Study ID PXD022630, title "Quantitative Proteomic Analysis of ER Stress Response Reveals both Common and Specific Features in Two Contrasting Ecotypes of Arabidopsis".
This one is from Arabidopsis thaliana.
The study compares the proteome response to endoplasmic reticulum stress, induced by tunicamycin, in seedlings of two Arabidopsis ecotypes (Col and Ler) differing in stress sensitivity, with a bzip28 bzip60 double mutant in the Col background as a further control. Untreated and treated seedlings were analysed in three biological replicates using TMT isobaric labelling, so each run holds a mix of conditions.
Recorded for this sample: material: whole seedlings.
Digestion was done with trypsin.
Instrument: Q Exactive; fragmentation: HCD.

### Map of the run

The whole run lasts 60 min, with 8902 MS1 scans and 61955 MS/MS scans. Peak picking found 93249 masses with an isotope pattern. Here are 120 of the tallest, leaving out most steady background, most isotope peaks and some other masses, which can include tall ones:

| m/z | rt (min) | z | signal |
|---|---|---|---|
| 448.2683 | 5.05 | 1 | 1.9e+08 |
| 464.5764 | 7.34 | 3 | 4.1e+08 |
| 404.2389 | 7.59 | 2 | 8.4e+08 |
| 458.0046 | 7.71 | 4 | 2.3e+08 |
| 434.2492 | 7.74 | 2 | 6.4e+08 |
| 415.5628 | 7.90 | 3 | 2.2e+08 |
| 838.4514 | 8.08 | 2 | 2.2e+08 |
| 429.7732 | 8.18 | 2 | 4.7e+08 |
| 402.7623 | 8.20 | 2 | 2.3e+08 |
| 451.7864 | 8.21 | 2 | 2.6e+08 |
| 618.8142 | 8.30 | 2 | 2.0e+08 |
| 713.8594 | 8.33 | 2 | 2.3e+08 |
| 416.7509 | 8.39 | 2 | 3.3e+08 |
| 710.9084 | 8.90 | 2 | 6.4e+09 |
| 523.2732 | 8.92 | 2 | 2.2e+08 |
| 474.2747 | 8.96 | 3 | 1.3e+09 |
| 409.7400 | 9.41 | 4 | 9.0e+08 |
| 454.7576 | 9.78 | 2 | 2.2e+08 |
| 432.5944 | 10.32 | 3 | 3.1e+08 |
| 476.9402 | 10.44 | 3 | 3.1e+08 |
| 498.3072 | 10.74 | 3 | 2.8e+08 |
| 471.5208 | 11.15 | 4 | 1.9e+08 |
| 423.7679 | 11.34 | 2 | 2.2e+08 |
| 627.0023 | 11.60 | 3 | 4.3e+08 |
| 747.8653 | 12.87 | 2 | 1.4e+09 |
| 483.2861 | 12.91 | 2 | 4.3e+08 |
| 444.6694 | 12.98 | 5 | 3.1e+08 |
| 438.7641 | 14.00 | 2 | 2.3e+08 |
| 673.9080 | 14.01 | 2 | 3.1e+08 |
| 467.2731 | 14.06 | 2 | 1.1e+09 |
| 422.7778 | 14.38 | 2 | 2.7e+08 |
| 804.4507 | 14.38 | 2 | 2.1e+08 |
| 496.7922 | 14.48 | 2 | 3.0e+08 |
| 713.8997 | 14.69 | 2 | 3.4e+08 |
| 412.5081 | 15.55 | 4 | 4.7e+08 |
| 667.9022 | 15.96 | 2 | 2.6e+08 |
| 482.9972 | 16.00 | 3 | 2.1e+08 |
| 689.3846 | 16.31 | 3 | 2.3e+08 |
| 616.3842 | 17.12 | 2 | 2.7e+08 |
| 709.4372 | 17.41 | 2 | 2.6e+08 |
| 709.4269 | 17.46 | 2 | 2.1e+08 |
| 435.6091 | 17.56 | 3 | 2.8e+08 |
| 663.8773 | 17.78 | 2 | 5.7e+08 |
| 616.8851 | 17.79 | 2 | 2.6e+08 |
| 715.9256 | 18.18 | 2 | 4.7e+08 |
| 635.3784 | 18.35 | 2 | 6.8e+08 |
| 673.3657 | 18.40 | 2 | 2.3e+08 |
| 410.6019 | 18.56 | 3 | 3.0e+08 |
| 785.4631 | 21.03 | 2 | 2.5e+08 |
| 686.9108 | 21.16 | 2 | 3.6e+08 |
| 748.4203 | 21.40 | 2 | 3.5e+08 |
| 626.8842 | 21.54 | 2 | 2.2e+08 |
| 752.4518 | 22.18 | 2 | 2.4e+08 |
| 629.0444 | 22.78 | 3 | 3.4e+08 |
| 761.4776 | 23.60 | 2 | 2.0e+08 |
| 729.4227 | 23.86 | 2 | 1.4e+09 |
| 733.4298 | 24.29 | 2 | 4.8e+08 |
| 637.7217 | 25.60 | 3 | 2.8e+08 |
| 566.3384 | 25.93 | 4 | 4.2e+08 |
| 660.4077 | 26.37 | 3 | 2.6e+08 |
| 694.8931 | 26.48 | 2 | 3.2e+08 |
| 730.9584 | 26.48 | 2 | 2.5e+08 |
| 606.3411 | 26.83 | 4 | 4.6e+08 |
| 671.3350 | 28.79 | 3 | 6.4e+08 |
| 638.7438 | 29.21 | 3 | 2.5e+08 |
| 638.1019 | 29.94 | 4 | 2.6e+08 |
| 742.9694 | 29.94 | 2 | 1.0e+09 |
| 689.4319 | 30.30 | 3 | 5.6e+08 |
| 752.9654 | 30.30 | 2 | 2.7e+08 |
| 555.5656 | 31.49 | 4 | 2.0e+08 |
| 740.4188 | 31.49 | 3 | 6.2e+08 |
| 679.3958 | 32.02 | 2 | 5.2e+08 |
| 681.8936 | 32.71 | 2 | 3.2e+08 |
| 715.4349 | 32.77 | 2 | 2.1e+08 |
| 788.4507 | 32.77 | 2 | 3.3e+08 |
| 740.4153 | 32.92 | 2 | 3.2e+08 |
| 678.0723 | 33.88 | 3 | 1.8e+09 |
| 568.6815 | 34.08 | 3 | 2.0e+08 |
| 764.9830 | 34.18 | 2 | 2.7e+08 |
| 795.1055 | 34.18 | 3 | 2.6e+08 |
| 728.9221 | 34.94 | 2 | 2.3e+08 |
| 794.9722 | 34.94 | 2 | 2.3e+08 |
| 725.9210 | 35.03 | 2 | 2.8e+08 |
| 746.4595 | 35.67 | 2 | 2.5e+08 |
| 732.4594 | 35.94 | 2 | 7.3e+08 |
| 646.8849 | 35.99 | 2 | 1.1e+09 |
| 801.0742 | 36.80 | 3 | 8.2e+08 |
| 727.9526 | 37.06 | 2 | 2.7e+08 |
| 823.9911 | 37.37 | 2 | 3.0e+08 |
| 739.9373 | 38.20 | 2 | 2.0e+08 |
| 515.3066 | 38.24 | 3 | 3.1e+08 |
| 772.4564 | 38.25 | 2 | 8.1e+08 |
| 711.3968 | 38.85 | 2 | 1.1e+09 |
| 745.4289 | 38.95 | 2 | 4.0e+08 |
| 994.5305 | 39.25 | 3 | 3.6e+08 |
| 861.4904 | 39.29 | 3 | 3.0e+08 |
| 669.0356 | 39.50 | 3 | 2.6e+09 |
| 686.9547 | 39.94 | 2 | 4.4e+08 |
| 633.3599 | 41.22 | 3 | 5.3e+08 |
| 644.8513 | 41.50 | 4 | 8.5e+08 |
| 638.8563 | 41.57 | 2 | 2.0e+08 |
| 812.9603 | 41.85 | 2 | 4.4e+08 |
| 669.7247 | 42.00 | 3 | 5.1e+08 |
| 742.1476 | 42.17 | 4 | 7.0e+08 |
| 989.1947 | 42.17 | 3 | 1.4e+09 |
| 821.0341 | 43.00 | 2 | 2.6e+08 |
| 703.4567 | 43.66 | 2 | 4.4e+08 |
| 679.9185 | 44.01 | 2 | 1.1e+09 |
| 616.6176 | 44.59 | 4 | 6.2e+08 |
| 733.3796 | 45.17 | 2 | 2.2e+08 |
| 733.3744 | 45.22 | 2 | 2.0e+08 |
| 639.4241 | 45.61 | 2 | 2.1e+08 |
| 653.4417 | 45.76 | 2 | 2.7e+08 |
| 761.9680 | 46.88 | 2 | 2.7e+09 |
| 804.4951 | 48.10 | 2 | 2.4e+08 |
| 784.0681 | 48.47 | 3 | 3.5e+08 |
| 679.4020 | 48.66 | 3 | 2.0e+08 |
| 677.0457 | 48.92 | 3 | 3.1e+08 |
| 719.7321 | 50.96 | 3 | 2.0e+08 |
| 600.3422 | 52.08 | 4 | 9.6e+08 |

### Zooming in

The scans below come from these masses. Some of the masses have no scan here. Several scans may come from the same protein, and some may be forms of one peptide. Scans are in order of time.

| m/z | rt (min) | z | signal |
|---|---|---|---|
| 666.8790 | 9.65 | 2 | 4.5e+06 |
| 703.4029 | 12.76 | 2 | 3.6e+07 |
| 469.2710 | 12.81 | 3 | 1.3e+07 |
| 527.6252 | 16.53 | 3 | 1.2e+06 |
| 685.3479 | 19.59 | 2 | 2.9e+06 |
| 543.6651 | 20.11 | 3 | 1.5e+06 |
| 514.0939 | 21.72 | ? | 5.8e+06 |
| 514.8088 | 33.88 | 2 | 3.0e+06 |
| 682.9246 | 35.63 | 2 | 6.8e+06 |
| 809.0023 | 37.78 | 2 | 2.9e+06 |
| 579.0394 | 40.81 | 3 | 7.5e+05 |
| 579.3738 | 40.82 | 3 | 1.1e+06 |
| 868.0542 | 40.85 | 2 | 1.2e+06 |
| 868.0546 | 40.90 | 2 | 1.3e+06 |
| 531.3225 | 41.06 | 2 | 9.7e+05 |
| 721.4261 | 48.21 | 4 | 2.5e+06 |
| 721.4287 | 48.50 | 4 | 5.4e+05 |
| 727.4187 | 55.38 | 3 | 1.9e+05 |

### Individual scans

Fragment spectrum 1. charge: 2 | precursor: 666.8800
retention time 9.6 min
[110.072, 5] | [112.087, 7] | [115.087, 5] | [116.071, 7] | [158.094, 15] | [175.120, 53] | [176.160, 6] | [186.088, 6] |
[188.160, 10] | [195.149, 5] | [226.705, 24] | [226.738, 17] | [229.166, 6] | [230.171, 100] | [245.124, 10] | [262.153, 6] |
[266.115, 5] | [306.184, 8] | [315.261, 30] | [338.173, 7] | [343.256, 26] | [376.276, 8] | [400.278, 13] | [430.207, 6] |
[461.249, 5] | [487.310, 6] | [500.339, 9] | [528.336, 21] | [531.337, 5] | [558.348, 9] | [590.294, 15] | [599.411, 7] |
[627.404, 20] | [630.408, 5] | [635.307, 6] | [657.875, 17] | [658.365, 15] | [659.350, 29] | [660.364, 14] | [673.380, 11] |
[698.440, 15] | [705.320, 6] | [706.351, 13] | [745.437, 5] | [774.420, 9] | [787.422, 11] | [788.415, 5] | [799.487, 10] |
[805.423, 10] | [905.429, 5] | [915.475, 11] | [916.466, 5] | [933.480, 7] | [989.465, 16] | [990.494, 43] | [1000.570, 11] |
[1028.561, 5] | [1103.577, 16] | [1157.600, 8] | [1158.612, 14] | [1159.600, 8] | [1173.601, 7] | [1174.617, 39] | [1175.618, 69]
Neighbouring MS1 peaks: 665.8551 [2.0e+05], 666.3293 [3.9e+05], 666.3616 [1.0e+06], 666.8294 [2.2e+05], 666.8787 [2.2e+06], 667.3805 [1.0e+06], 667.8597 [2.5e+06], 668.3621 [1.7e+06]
Proposed peptide: [+229.1629]-LGQVATSNASR
Estimated probability: 0.99
Marked peaks: 112.087 = R-NH3 immonium; 158.094 = y1-NH3; 175.120 = y1; 186.088 = internal-GQ; 230.171 = whole tag; 245.124 = y2-NH3; 262.153 = y2; 315.261 = a1; 343.256 = b1; 400.278 = b2; 430.207 = y4-NH3; 500.339 = a3; 528.336 = b3; 599.411 = a4; 627.404 = b4; 635.307 = y6; 657.875 = prec-H2O 2+; 658.365 = prec-NH3 2+; 698.440 = b5; 706.351 = y7; 787.422 = y8-H2O; 788.415 = y8-H2O iso1; 799.487 = b6; 805.423 = y8; 915.475 = y9-H2O; 916.466 = y9-NH3; 933.480 = y9; 990.494 = y10; 1000.570 = b8

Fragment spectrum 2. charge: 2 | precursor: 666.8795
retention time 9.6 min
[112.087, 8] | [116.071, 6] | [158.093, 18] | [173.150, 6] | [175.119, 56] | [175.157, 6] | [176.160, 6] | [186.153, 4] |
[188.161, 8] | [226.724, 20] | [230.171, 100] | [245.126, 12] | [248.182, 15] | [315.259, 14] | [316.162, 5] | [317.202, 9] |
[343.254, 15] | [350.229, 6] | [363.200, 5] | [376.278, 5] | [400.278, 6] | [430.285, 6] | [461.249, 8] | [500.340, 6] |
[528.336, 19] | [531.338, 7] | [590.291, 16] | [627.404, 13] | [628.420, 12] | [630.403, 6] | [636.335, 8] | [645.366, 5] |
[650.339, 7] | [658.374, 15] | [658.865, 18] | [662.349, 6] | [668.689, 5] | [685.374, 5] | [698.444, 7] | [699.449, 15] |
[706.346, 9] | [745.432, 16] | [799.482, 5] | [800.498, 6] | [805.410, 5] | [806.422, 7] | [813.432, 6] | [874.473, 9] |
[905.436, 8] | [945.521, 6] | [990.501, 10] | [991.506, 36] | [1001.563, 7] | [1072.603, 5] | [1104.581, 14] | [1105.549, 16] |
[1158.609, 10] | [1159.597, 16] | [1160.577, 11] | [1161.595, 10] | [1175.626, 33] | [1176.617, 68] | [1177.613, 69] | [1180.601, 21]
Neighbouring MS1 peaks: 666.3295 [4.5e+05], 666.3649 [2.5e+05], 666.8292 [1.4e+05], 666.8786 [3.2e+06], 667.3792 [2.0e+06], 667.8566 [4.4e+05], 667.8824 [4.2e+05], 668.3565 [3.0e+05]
Same precursor as scan 1 and at about the same time. Shared peaks include that scan's b3, b4, b5, b6, y1, y7, y8 and y10.
Proposed peptide: [+229.1629]-LGQVATSNASR
Estimated probability: 0.99
Marked peaks: 112.087 = R-NH3 immonium; 158.093 = y1-NH3; 175.119 = y1; 230.171 = whole tag; 245.126 = y2-NH3; 315.259 = a1; 316.162 = y3-NH3; 343.254 = b1; 400.278 = b2; 500.340 = a3; 528.336 = b3; 627.404 = b4; 658.374 = prec-NH3 2+; 658.865 = prec-NH3 2+ iso1; 698.444 = b5; 706.346 = y7; 799.482 = b6; 805.410 = y8; 990.501 = y10; 1158.609 = b10

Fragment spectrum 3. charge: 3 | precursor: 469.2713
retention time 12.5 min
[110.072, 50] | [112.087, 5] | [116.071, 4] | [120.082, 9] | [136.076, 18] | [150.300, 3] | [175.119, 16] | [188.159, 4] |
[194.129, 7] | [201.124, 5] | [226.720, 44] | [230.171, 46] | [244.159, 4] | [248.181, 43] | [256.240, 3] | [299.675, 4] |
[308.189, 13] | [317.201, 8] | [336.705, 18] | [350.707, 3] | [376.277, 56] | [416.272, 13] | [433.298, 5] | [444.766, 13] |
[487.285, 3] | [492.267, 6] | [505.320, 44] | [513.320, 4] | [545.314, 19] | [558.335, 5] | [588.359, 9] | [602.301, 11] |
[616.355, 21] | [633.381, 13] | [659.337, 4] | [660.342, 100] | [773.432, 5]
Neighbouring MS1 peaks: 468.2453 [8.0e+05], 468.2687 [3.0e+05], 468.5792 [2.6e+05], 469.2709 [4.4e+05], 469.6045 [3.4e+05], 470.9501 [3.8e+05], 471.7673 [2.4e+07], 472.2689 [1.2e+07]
Proposed peptide: [+229.1629]-SVEDIQEK[+229.1629]
Estimated probability: 0.90
Marked peaks: 230.171 = whole tag; 244.159 = y2-H2O 2+; 308.189 = y3-H2O 2+; 317.201 = b1; 376.277 = y1; 416.272 = b2; 505.320 = y2; 545.314 = b3; 616.355 = y3-NH3; 633.381 = y3; 660.342 = b4; 773.432 = b5

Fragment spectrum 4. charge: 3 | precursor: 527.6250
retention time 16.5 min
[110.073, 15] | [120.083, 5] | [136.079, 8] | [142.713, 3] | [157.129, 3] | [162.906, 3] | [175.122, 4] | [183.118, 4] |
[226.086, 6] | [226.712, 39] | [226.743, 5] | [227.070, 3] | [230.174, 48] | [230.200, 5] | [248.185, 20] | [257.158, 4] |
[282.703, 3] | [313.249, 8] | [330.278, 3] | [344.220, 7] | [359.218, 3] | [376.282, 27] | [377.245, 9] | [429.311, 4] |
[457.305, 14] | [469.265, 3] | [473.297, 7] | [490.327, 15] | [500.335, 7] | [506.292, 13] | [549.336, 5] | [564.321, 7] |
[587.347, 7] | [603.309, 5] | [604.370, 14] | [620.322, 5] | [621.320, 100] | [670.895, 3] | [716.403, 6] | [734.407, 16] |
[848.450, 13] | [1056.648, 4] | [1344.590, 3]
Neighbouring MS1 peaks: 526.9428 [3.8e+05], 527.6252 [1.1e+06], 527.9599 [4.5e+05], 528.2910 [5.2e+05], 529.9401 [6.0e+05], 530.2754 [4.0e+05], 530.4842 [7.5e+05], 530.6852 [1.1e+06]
Proposed peptide: [+229.1629]-FEDINENNK[+229.1629]
Estimated probability: 0.99
Marked peaks: 120.083 = F immonium; 230.174 = whole tag; 376.282 = y1; 377.245 = b1; 473.297 = y2-NH3; 490.327 = y2; 506.292 = b2; 587.347 = y3-NH3; 603.309 = b3-H2O; 604.370 = y3; 621.320 = b3; 734.407 = b4; 848.450 = b5

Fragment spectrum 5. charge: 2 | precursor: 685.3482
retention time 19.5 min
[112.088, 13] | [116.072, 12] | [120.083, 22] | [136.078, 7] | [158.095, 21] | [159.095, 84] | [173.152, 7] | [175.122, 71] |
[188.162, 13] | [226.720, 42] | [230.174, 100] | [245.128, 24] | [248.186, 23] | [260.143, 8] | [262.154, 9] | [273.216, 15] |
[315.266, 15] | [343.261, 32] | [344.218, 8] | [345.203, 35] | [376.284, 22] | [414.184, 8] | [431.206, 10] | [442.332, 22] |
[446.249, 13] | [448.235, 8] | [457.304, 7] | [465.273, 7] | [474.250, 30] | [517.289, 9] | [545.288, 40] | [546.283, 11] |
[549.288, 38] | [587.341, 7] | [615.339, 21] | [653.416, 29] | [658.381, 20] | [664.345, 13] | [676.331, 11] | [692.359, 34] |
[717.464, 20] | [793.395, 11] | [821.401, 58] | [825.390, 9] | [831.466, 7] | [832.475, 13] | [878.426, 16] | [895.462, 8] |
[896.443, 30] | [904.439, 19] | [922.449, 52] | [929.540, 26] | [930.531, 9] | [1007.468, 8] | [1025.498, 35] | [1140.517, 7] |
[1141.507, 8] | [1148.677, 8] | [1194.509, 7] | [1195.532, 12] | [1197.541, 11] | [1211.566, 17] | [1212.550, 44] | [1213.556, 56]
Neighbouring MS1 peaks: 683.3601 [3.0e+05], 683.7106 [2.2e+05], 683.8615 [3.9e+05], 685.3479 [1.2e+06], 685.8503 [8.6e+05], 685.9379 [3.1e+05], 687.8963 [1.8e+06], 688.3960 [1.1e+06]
Proposed peptide: [+229.1629]-DEAFETWSR
Estimated probability: 0.99
Marked peaks: 112.088 = R-NH3 immonium; 120.083 = F immonium; 158.095 = y1-NH3; 159.095 = W immonium; 175.122 = y1; 230.174 = whole tag; 245.128 = y2-NH3; 262.154 = y2; 345.203 = b1; 431.206 = y3-NH3; 446.249 = a2; 448.235 = y3; 474.250 = b2; 517.289 = a3; 545.288 = b3; 546.283 = b3 iso1; 549.288 = y4; 676.331 = prec-H2O 2+; 692.359 = b4; 821.401 = b5; 825.390 = y6; 878.426 = y7-H2O; 896.443 = y7; 904.439 = b6-H2O; 922.449 = b6; 1007.468 = y8-H2O; 1025.498 = y8

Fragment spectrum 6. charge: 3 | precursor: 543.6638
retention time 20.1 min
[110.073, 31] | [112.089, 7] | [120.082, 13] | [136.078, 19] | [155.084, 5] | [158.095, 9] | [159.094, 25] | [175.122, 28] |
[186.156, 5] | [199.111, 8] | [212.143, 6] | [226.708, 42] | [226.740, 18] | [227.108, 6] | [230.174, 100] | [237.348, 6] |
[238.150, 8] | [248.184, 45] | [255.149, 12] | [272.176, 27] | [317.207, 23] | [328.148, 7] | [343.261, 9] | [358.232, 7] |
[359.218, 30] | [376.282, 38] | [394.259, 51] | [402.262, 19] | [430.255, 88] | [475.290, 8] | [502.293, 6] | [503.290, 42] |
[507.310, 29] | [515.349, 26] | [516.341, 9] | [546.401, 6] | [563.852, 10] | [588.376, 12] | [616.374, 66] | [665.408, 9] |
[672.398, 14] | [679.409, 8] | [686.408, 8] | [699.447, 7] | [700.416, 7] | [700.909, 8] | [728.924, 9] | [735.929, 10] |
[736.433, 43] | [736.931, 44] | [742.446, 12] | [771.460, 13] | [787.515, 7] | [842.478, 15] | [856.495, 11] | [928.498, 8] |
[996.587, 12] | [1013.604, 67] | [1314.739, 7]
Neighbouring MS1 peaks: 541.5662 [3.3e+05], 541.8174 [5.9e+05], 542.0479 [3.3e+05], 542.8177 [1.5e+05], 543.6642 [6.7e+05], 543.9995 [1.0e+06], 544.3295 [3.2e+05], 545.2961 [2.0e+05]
Proposed peptide: [+229.1629]-SWLPEASK[+229.1629]PR
Estimated probability: 0.99
Marked peaks: 112.089 = R-NH3 immonium; 158.095 = y1-NH3; 159.094 = W immonium; 175.122 = y1; 230.174 = whole tag; 255.149 = y2-NH3; 272.176 = y2; 317.207 = b1; 394.259 = y5 2+; 475.290 = a2; 503.290 = b2; 507.310 = y7 2+; 516.341 = internal-ASK[+229.1629]; 563.852 = y8 2+; 588.376 = a3; 616.374 = b3; 679.409 = b8 2+; 699.447 = y4-NH3; 742.446 = internal-PEASK[+229.1629]; 787.515 = y5; 842.478 = b5; 996.587 = y7-NH3; 1013.604 = y7

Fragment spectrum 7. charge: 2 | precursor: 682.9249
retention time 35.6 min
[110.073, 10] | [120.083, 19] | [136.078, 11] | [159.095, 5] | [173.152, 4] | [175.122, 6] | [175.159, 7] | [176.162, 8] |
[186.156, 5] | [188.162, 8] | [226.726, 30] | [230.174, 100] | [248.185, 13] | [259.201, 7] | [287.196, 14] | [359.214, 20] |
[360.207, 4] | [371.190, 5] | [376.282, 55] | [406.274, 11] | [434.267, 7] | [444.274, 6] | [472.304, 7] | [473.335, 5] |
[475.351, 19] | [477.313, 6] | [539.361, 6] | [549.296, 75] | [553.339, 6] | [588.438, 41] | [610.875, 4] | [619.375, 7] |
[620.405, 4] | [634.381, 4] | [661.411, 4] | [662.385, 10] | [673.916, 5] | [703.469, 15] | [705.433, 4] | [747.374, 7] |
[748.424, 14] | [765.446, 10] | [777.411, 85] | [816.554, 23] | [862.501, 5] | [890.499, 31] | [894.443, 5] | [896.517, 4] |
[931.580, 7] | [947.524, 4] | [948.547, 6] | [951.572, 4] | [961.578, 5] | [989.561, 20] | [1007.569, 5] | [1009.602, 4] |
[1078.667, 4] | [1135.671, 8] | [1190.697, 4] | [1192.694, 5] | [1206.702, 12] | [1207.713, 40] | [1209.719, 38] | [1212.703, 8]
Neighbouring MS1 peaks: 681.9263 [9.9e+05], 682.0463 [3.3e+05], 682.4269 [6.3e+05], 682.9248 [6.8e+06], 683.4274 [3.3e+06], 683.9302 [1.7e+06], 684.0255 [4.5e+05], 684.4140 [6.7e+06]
Proposed peptide: [+229.1629]-GFDIDLVK[+229.1629]
Estimated probability: 0.99
Marked peaks: 120.083 = F immonium; 230.174 = whole tag; 259.201 = a1; 287.196 = b1; 376.282 = y1; 406.274 = a2; 434.267 = b2; 475.351 = y2; 549.296 = b3; 588.438 = y3; 634.381 = a4; 662.385 = b4; 673.916 = prec-H2O 2+; 703.469 = y4; 777.411 = b5; 816.554 = y5; 862.501 = a6; 890.499 = b6; 931.580 = y6; 961.578 = a7; 989.561 = b7

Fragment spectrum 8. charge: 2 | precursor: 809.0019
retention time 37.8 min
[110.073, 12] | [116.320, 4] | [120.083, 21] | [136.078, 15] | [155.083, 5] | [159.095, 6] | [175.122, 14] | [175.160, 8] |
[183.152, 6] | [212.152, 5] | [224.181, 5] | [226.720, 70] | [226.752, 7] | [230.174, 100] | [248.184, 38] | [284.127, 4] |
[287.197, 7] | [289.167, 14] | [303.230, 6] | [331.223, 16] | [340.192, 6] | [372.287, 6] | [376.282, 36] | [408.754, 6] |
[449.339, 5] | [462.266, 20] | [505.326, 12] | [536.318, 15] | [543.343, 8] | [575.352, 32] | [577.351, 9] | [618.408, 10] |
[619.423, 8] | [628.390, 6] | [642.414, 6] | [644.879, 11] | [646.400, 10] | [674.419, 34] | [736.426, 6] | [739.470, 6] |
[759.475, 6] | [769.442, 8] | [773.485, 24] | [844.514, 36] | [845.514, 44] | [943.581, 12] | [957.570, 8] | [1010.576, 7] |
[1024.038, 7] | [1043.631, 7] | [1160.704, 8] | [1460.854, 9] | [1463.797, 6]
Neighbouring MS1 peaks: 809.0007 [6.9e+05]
Proposed peptide: [+229.1629]-TMLVVPELEK[+229.1629]
Estimated probability: 0.99
Marked peaks: 230.174 = whole tag; 303.230 = a1; 331.223 = b1; 340.192 = internal-PEL; 376.282 = y1; 462.266 = b2; 505.326 = y2; 575.352 = b3; 618.408 = y3; 674.419 = b4; 773.485 = b5; 844.514 = y5; 943.581 = y6

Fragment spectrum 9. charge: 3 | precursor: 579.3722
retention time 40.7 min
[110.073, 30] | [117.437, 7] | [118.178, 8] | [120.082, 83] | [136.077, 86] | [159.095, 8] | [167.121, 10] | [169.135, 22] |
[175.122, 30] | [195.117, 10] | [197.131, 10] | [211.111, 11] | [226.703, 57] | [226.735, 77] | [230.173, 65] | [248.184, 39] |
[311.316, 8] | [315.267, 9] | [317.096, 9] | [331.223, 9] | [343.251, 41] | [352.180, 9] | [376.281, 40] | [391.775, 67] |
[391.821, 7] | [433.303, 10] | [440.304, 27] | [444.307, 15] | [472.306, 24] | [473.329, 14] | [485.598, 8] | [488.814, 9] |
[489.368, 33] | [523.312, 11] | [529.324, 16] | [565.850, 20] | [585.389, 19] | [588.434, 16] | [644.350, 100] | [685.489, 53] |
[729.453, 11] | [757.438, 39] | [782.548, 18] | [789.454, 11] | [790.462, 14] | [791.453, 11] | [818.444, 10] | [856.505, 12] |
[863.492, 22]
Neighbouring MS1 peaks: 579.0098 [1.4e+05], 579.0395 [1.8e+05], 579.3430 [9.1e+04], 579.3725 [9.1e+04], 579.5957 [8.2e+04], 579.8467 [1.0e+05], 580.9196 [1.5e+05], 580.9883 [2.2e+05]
Proposed peptide: [+229.1629]-IADDLVPPPVLK[+229.1629] via the M+1 peak
Estimated probability: 0.99
Marked peaks: 230.173 = whole tag; 315.267 = a1; 343.251 = b1; 376.281 = y1; 391.775 = y5 2+; 440.304 = y6 2+; 489.368 = y2; 529.324 = b3; 588.434 = y3; 644.350 = b4; 685.489 = y4; 757.438 = b5; 782.548 = y5; 856.505 = b6

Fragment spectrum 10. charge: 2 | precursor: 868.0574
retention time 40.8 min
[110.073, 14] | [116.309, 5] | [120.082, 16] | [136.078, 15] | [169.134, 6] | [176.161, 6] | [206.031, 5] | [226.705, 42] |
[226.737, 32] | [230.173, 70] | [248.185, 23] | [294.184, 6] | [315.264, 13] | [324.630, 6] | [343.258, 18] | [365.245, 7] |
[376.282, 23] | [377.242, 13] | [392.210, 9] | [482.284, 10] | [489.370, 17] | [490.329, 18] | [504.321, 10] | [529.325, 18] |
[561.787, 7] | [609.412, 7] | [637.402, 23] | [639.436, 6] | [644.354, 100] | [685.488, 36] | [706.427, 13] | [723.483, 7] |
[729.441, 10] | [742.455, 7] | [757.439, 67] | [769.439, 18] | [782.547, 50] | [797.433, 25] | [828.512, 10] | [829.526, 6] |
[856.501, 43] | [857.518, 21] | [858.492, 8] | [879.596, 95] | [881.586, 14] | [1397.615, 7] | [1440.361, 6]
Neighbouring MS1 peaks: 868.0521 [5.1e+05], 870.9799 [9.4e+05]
Proposed peptide: [+229.1629]-IADDLVPPPVLK[+229.1629]
Estimated probability: 0.99
Marked peaks: 230.173 = whole tag; 294.184 = internal-VPP; 315.264 = a1; 343.258 = b1; 376.282 = y1; 489.370 = y2; 504.321 = internal-PPPVL; 529.325 = b3; 644.354 = b4; 685.488 = y4; 729.441 = a5; 757.439 = b5; 782.547 = y5; 828.512 = a6; 829.526 = a6 iso1; 856.501 = b6; 857.518 = b6 iso1; 879.596 = y6

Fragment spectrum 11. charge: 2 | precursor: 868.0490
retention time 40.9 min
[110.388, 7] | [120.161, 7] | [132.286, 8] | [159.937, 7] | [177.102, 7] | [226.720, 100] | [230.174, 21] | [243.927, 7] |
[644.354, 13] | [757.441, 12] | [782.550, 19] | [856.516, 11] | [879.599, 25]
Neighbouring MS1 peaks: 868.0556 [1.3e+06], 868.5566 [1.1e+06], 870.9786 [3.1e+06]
Same precursor as scan 10 and at about the same time. Recurring here: scan 10's b4, b5, b6, y5 and y6.
Proposed peptide: [+229.1629]-IADDLVPPPVLK[+229.1629]
Estimated probability: 0.90
Marked peaks: 230.174 = whole tag; 644.354 = b4; 757.441 = b5; 782.550 = y5; 856.516 = b6; 879.599 = y6

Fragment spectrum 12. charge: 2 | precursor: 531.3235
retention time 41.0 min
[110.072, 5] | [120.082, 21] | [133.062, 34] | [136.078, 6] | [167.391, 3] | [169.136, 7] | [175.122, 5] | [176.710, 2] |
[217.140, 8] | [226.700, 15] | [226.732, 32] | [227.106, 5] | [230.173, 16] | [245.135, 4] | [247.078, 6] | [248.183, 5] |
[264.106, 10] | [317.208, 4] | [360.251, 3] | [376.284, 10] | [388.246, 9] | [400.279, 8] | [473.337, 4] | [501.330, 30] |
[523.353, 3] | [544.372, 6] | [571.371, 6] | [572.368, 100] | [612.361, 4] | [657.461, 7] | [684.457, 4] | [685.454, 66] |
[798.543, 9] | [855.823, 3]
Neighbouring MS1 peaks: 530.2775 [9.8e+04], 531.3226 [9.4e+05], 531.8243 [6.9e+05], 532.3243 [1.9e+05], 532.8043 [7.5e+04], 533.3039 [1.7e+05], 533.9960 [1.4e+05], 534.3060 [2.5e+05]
Proposed peptide: [+229.1629]-SALAILMN
Estimated probability: 0.99
Marked peaks: 133.062 = y1; 217.140 = internal-LM-CO; 230.173 = whole tag; 245.135 = internal-LM; 247.078 = y2-NH3; 264.106 = y2; 317.208 = b1; 360.251 = a2; 388.246 = b2; 473.337 = a3; 501.330 = b3; 544.372 = a4; 572.368 = b4; 657.461 = a5; 685.454 = b5; 798.543 = b6

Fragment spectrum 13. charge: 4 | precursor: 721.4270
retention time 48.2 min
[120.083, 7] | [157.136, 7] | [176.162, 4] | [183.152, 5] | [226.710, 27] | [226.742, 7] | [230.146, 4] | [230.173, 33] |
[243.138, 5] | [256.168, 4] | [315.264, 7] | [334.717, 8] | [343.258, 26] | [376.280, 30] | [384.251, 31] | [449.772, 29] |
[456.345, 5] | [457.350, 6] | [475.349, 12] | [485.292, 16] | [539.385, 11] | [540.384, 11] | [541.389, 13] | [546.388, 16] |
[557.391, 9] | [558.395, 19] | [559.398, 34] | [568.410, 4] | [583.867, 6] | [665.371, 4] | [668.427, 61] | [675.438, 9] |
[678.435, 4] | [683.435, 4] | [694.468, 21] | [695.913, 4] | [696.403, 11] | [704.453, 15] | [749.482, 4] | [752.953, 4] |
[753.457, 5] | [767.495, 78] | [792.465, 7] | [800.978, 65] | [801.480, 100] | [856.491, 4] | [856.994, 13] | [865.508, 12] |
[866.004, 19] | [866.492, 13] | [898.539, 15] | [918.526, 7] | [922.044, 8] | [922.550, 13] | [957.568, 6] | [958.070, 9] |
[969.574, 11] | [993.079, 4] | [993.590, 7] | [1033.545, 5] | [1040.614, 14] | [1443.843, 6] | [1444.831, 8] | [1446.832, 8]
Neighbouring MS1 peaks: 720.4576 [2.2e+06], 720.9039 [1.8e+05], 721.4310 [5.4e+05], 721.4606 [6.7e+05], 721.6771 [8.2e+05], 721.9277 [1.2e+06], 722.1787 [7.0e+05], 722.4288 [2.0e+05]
Proposed peptide: [+229.1629]-IPVEVMAALEPIK[+229.1629]DNEEAVK[+229.1629]
Estimated probability: 0.99
Marked peaks: 230.173 = whole tag; 243.138 = internal-LE; 256.168 = internal-AAL; 315.264 = a1; 343.258 = b1; 376.280 = y1; 475.349 = y2; 539.385 = b3; 546.388 = y3; 568.410 = internal-PIK[+229.1629]; 668.427 = b4; 675.438 = y4; 683.435 = internal-PIK[+229.1629]D; 695.913 = y8 2+; 749.482 = b5-H2O; 767.495 = b5; 792.465 = y10-NH3 2+; 800.978 = y10 2+; 801.480 = y10 2+ iso1; 856.491 = y11-H2O 2+; 856.994 = y11-NH3 2+; 865.508 = y11 2+; 866.004 = y11 2+ iso1; 866.492 = y11 2+ iso2; 898.539 = b6; 918.526 = y6; 922.044 = y12 2+; 922.550 = y12 2+ iso1; 957.568 = y13 2+; 958.070 = y13 2+ iso1; 969.574 = b7; 993.079 = y14 2+; 993.590 = y14 2+ iso1; 1033.545 = y7; 1040.614 = b8

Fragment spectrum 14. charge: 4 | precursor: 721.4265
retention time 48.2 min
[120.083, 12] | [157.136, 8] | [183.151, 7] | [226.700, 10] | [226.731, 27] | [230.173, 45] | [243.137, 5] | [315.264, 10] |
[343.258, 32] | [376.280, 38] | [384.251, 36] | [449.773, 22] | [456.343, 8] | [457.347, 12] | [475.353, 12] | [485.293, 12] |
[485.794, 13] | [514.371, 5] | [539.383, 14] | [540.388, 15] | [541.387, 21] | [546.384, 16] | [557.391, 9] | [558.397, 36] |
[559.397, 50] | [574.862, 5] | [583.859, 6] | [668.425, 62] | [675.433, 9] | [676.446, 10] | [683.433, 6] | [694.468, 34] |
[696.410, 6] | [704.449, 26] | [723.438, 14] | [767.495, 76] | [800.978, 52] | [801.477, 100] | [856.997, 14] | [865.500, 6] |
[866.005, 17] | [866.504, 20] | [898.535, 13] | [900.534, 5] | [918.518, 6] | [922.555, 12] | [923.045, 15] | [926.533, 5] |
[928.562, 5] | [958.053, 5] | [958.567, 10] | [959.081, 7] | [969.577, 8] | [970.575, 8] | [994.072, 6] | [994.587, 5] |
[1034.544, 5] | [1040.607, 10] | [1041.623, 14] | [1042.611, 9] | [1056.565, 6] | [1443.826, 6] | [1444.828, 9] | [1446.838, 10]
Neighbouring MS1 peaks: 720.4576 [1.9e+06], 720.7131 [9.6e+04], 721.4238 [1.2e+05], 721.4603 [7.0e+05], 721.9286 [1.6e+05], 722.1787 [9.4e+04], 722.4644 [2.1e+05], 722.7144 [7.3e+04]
Same precursor as scan 13 and at about the same time. The peaks in common include that scan's b8, y1, y2, y3, y4, y6, y10 2+ and y11 2+.
Proposed peptide: [+229.1629]-IPVEVMAALEPIK[+229.1629]DNEEAVK[+229.1629]
Estimated probability: 0.99
Marked peaks: 230.173 = whole tag; 315.264 = a1; 343.258 = b1; 376.280 = y1; 475.353 = y2; 539.383 = b3; 546.384 = y3; 668.425 = b4; 675.433 = y4; 683.433 = internal-PIK[+229.1629]D; 767.495 = b5; 800.978 = y10 2+; 801.477 = y10 2+ iso1; 865.500 = y11 2+; 898.535 = b6; 918.518 = y6; 926.533 = internal-PIK[+229.1629]DNE; 969.577 = b7; 970.575 = b7 iso1; 1040.607 = b8

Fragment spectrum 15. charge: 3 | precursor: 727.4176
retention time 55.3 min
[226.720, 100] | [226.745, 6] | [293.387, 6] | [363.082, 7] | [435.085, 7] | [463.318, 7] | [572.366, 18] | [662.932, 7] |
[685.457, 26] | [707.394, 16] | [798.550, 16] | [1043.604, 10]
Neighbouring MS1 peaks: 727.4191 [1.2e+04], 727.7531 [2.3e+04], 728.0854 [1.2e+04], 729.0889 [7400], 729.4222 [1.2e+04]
Against scan 12, the neutral mass is about 1118.60 Da heavier. The peaks in common include scan 12's b4, b5 and b6.
Proposed peptide: [+229.1629]-SALAILMNLGM[+15.9949]IDESK[+229.1629]
Estimated probability: 0.60
Also possible: [+229.1629]-SALAILM[+15.9949]NLGMIDESK[+229.1629] [0.25]
These differ only in where the modification sits.
Marked peaks (first sequence): 463.318 = y2; 572.366 = b4; 685.457 = b5; 707.394 = y4; 798.550 = b6; 1043.604 = b8

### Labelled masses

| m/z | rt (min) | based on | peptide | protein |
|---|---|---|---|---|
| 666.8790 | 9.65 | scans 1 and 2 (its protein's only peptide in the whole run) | [+229.1629]-LGQVATSNASR | CSY3 (rests on one peptide) |
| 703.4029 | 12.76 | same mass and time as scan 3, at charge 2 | [+229.1629]-SVEDIQEK[+229.1629] | MTHFR2 |
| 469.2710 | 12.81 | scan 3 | [+229.1629]-SVEDIQEK[+229.1629] | MTHFR2 |
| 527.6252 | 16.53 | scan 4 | [+229.1629]-FEDINENNK[+229.1629] | Cytosolic IMP-GMP specific 5-nucleotidase, putative (Q8RWN4) |
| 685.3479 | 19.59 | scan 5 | [+229.1629]-DEAFETWSR | MTHFR2 |
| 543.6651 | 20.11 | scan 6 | [+229.1629]-SWLPEASK[+229.1629]PR | MAGL15 |
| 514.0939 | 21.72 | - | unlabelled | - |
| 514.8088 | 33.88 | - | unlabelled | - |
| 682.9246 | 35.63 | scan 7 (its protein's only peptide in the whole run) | [+229.1629]-GFDIDLVK[+229.1629] | HISN4 (rests on one peptide) |
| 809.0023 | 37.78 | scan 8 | [+229.1629]-TMLVVPELEK[+229.1629] | Cytosolic IMP-GMP specific 5-nucleotidase, putative (Q8RWN4) |
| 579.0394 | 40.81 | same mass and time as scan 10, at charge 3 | [+229.1629]-IADDLVPPPVLK[+229.1629] | MAGL15 |
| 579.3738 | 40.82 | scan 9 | [+229.1629]-IADDLVPPPVLK[+229.1629] via the M+1 peak | MAGL15 |
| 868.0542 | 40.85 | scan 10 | [+229.1629]-IADDLVPPPVLK[+229.1629] | MAGL15 |
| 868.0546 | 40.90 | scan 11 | [+229.1629]-IADDLVPPPVLK[+229.1629] | MAGL15 |
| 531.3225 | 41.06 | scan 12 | [+229.1629]-SALAILMN | MTHFR2 |
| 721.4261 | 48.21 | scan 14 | [+229.1629]-IPVEVMAALEPIK[+229.1629]DNEEAVK[+229.1629] | MTHFR2 |
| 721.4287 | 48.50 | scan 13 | [+229.1629]-IPVEVMAALEPIK[+229.1629]DNEEAVK[+229.1629] | MTHFR2 |
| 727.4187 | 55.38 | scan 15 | [+229.1629]-SALAILMNLGM[+15.9949]IDESK[+229.1629] (site uncertain) | MTHFR2 |

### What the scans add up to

- Scans 3, 5, 12, 13, 14 and 15: 5 peptides of Methylenetetrahydrofolate reductase (NADH) 2 (MTHFR2, O80585). These scans cover residues 241-260, 292-307, 390-397 and 541-549 of its 594 residues.
- Scans 4 and 8: 2 peptides of Cytosolic IMP-GMP specific 5-nucleotidase, putative (At1g75210, Q8RWN4). These scans cover residues 495-504 and 542-550 of its 642 residues.
- Scans 6, 9, 10 and 11: 2 peptides of Alpha/beta-Hydrolases superfamily protein (MAGL15, A0A1P8B9I4). These scans cover residues 104-113 and 225-236 of its 383 residues.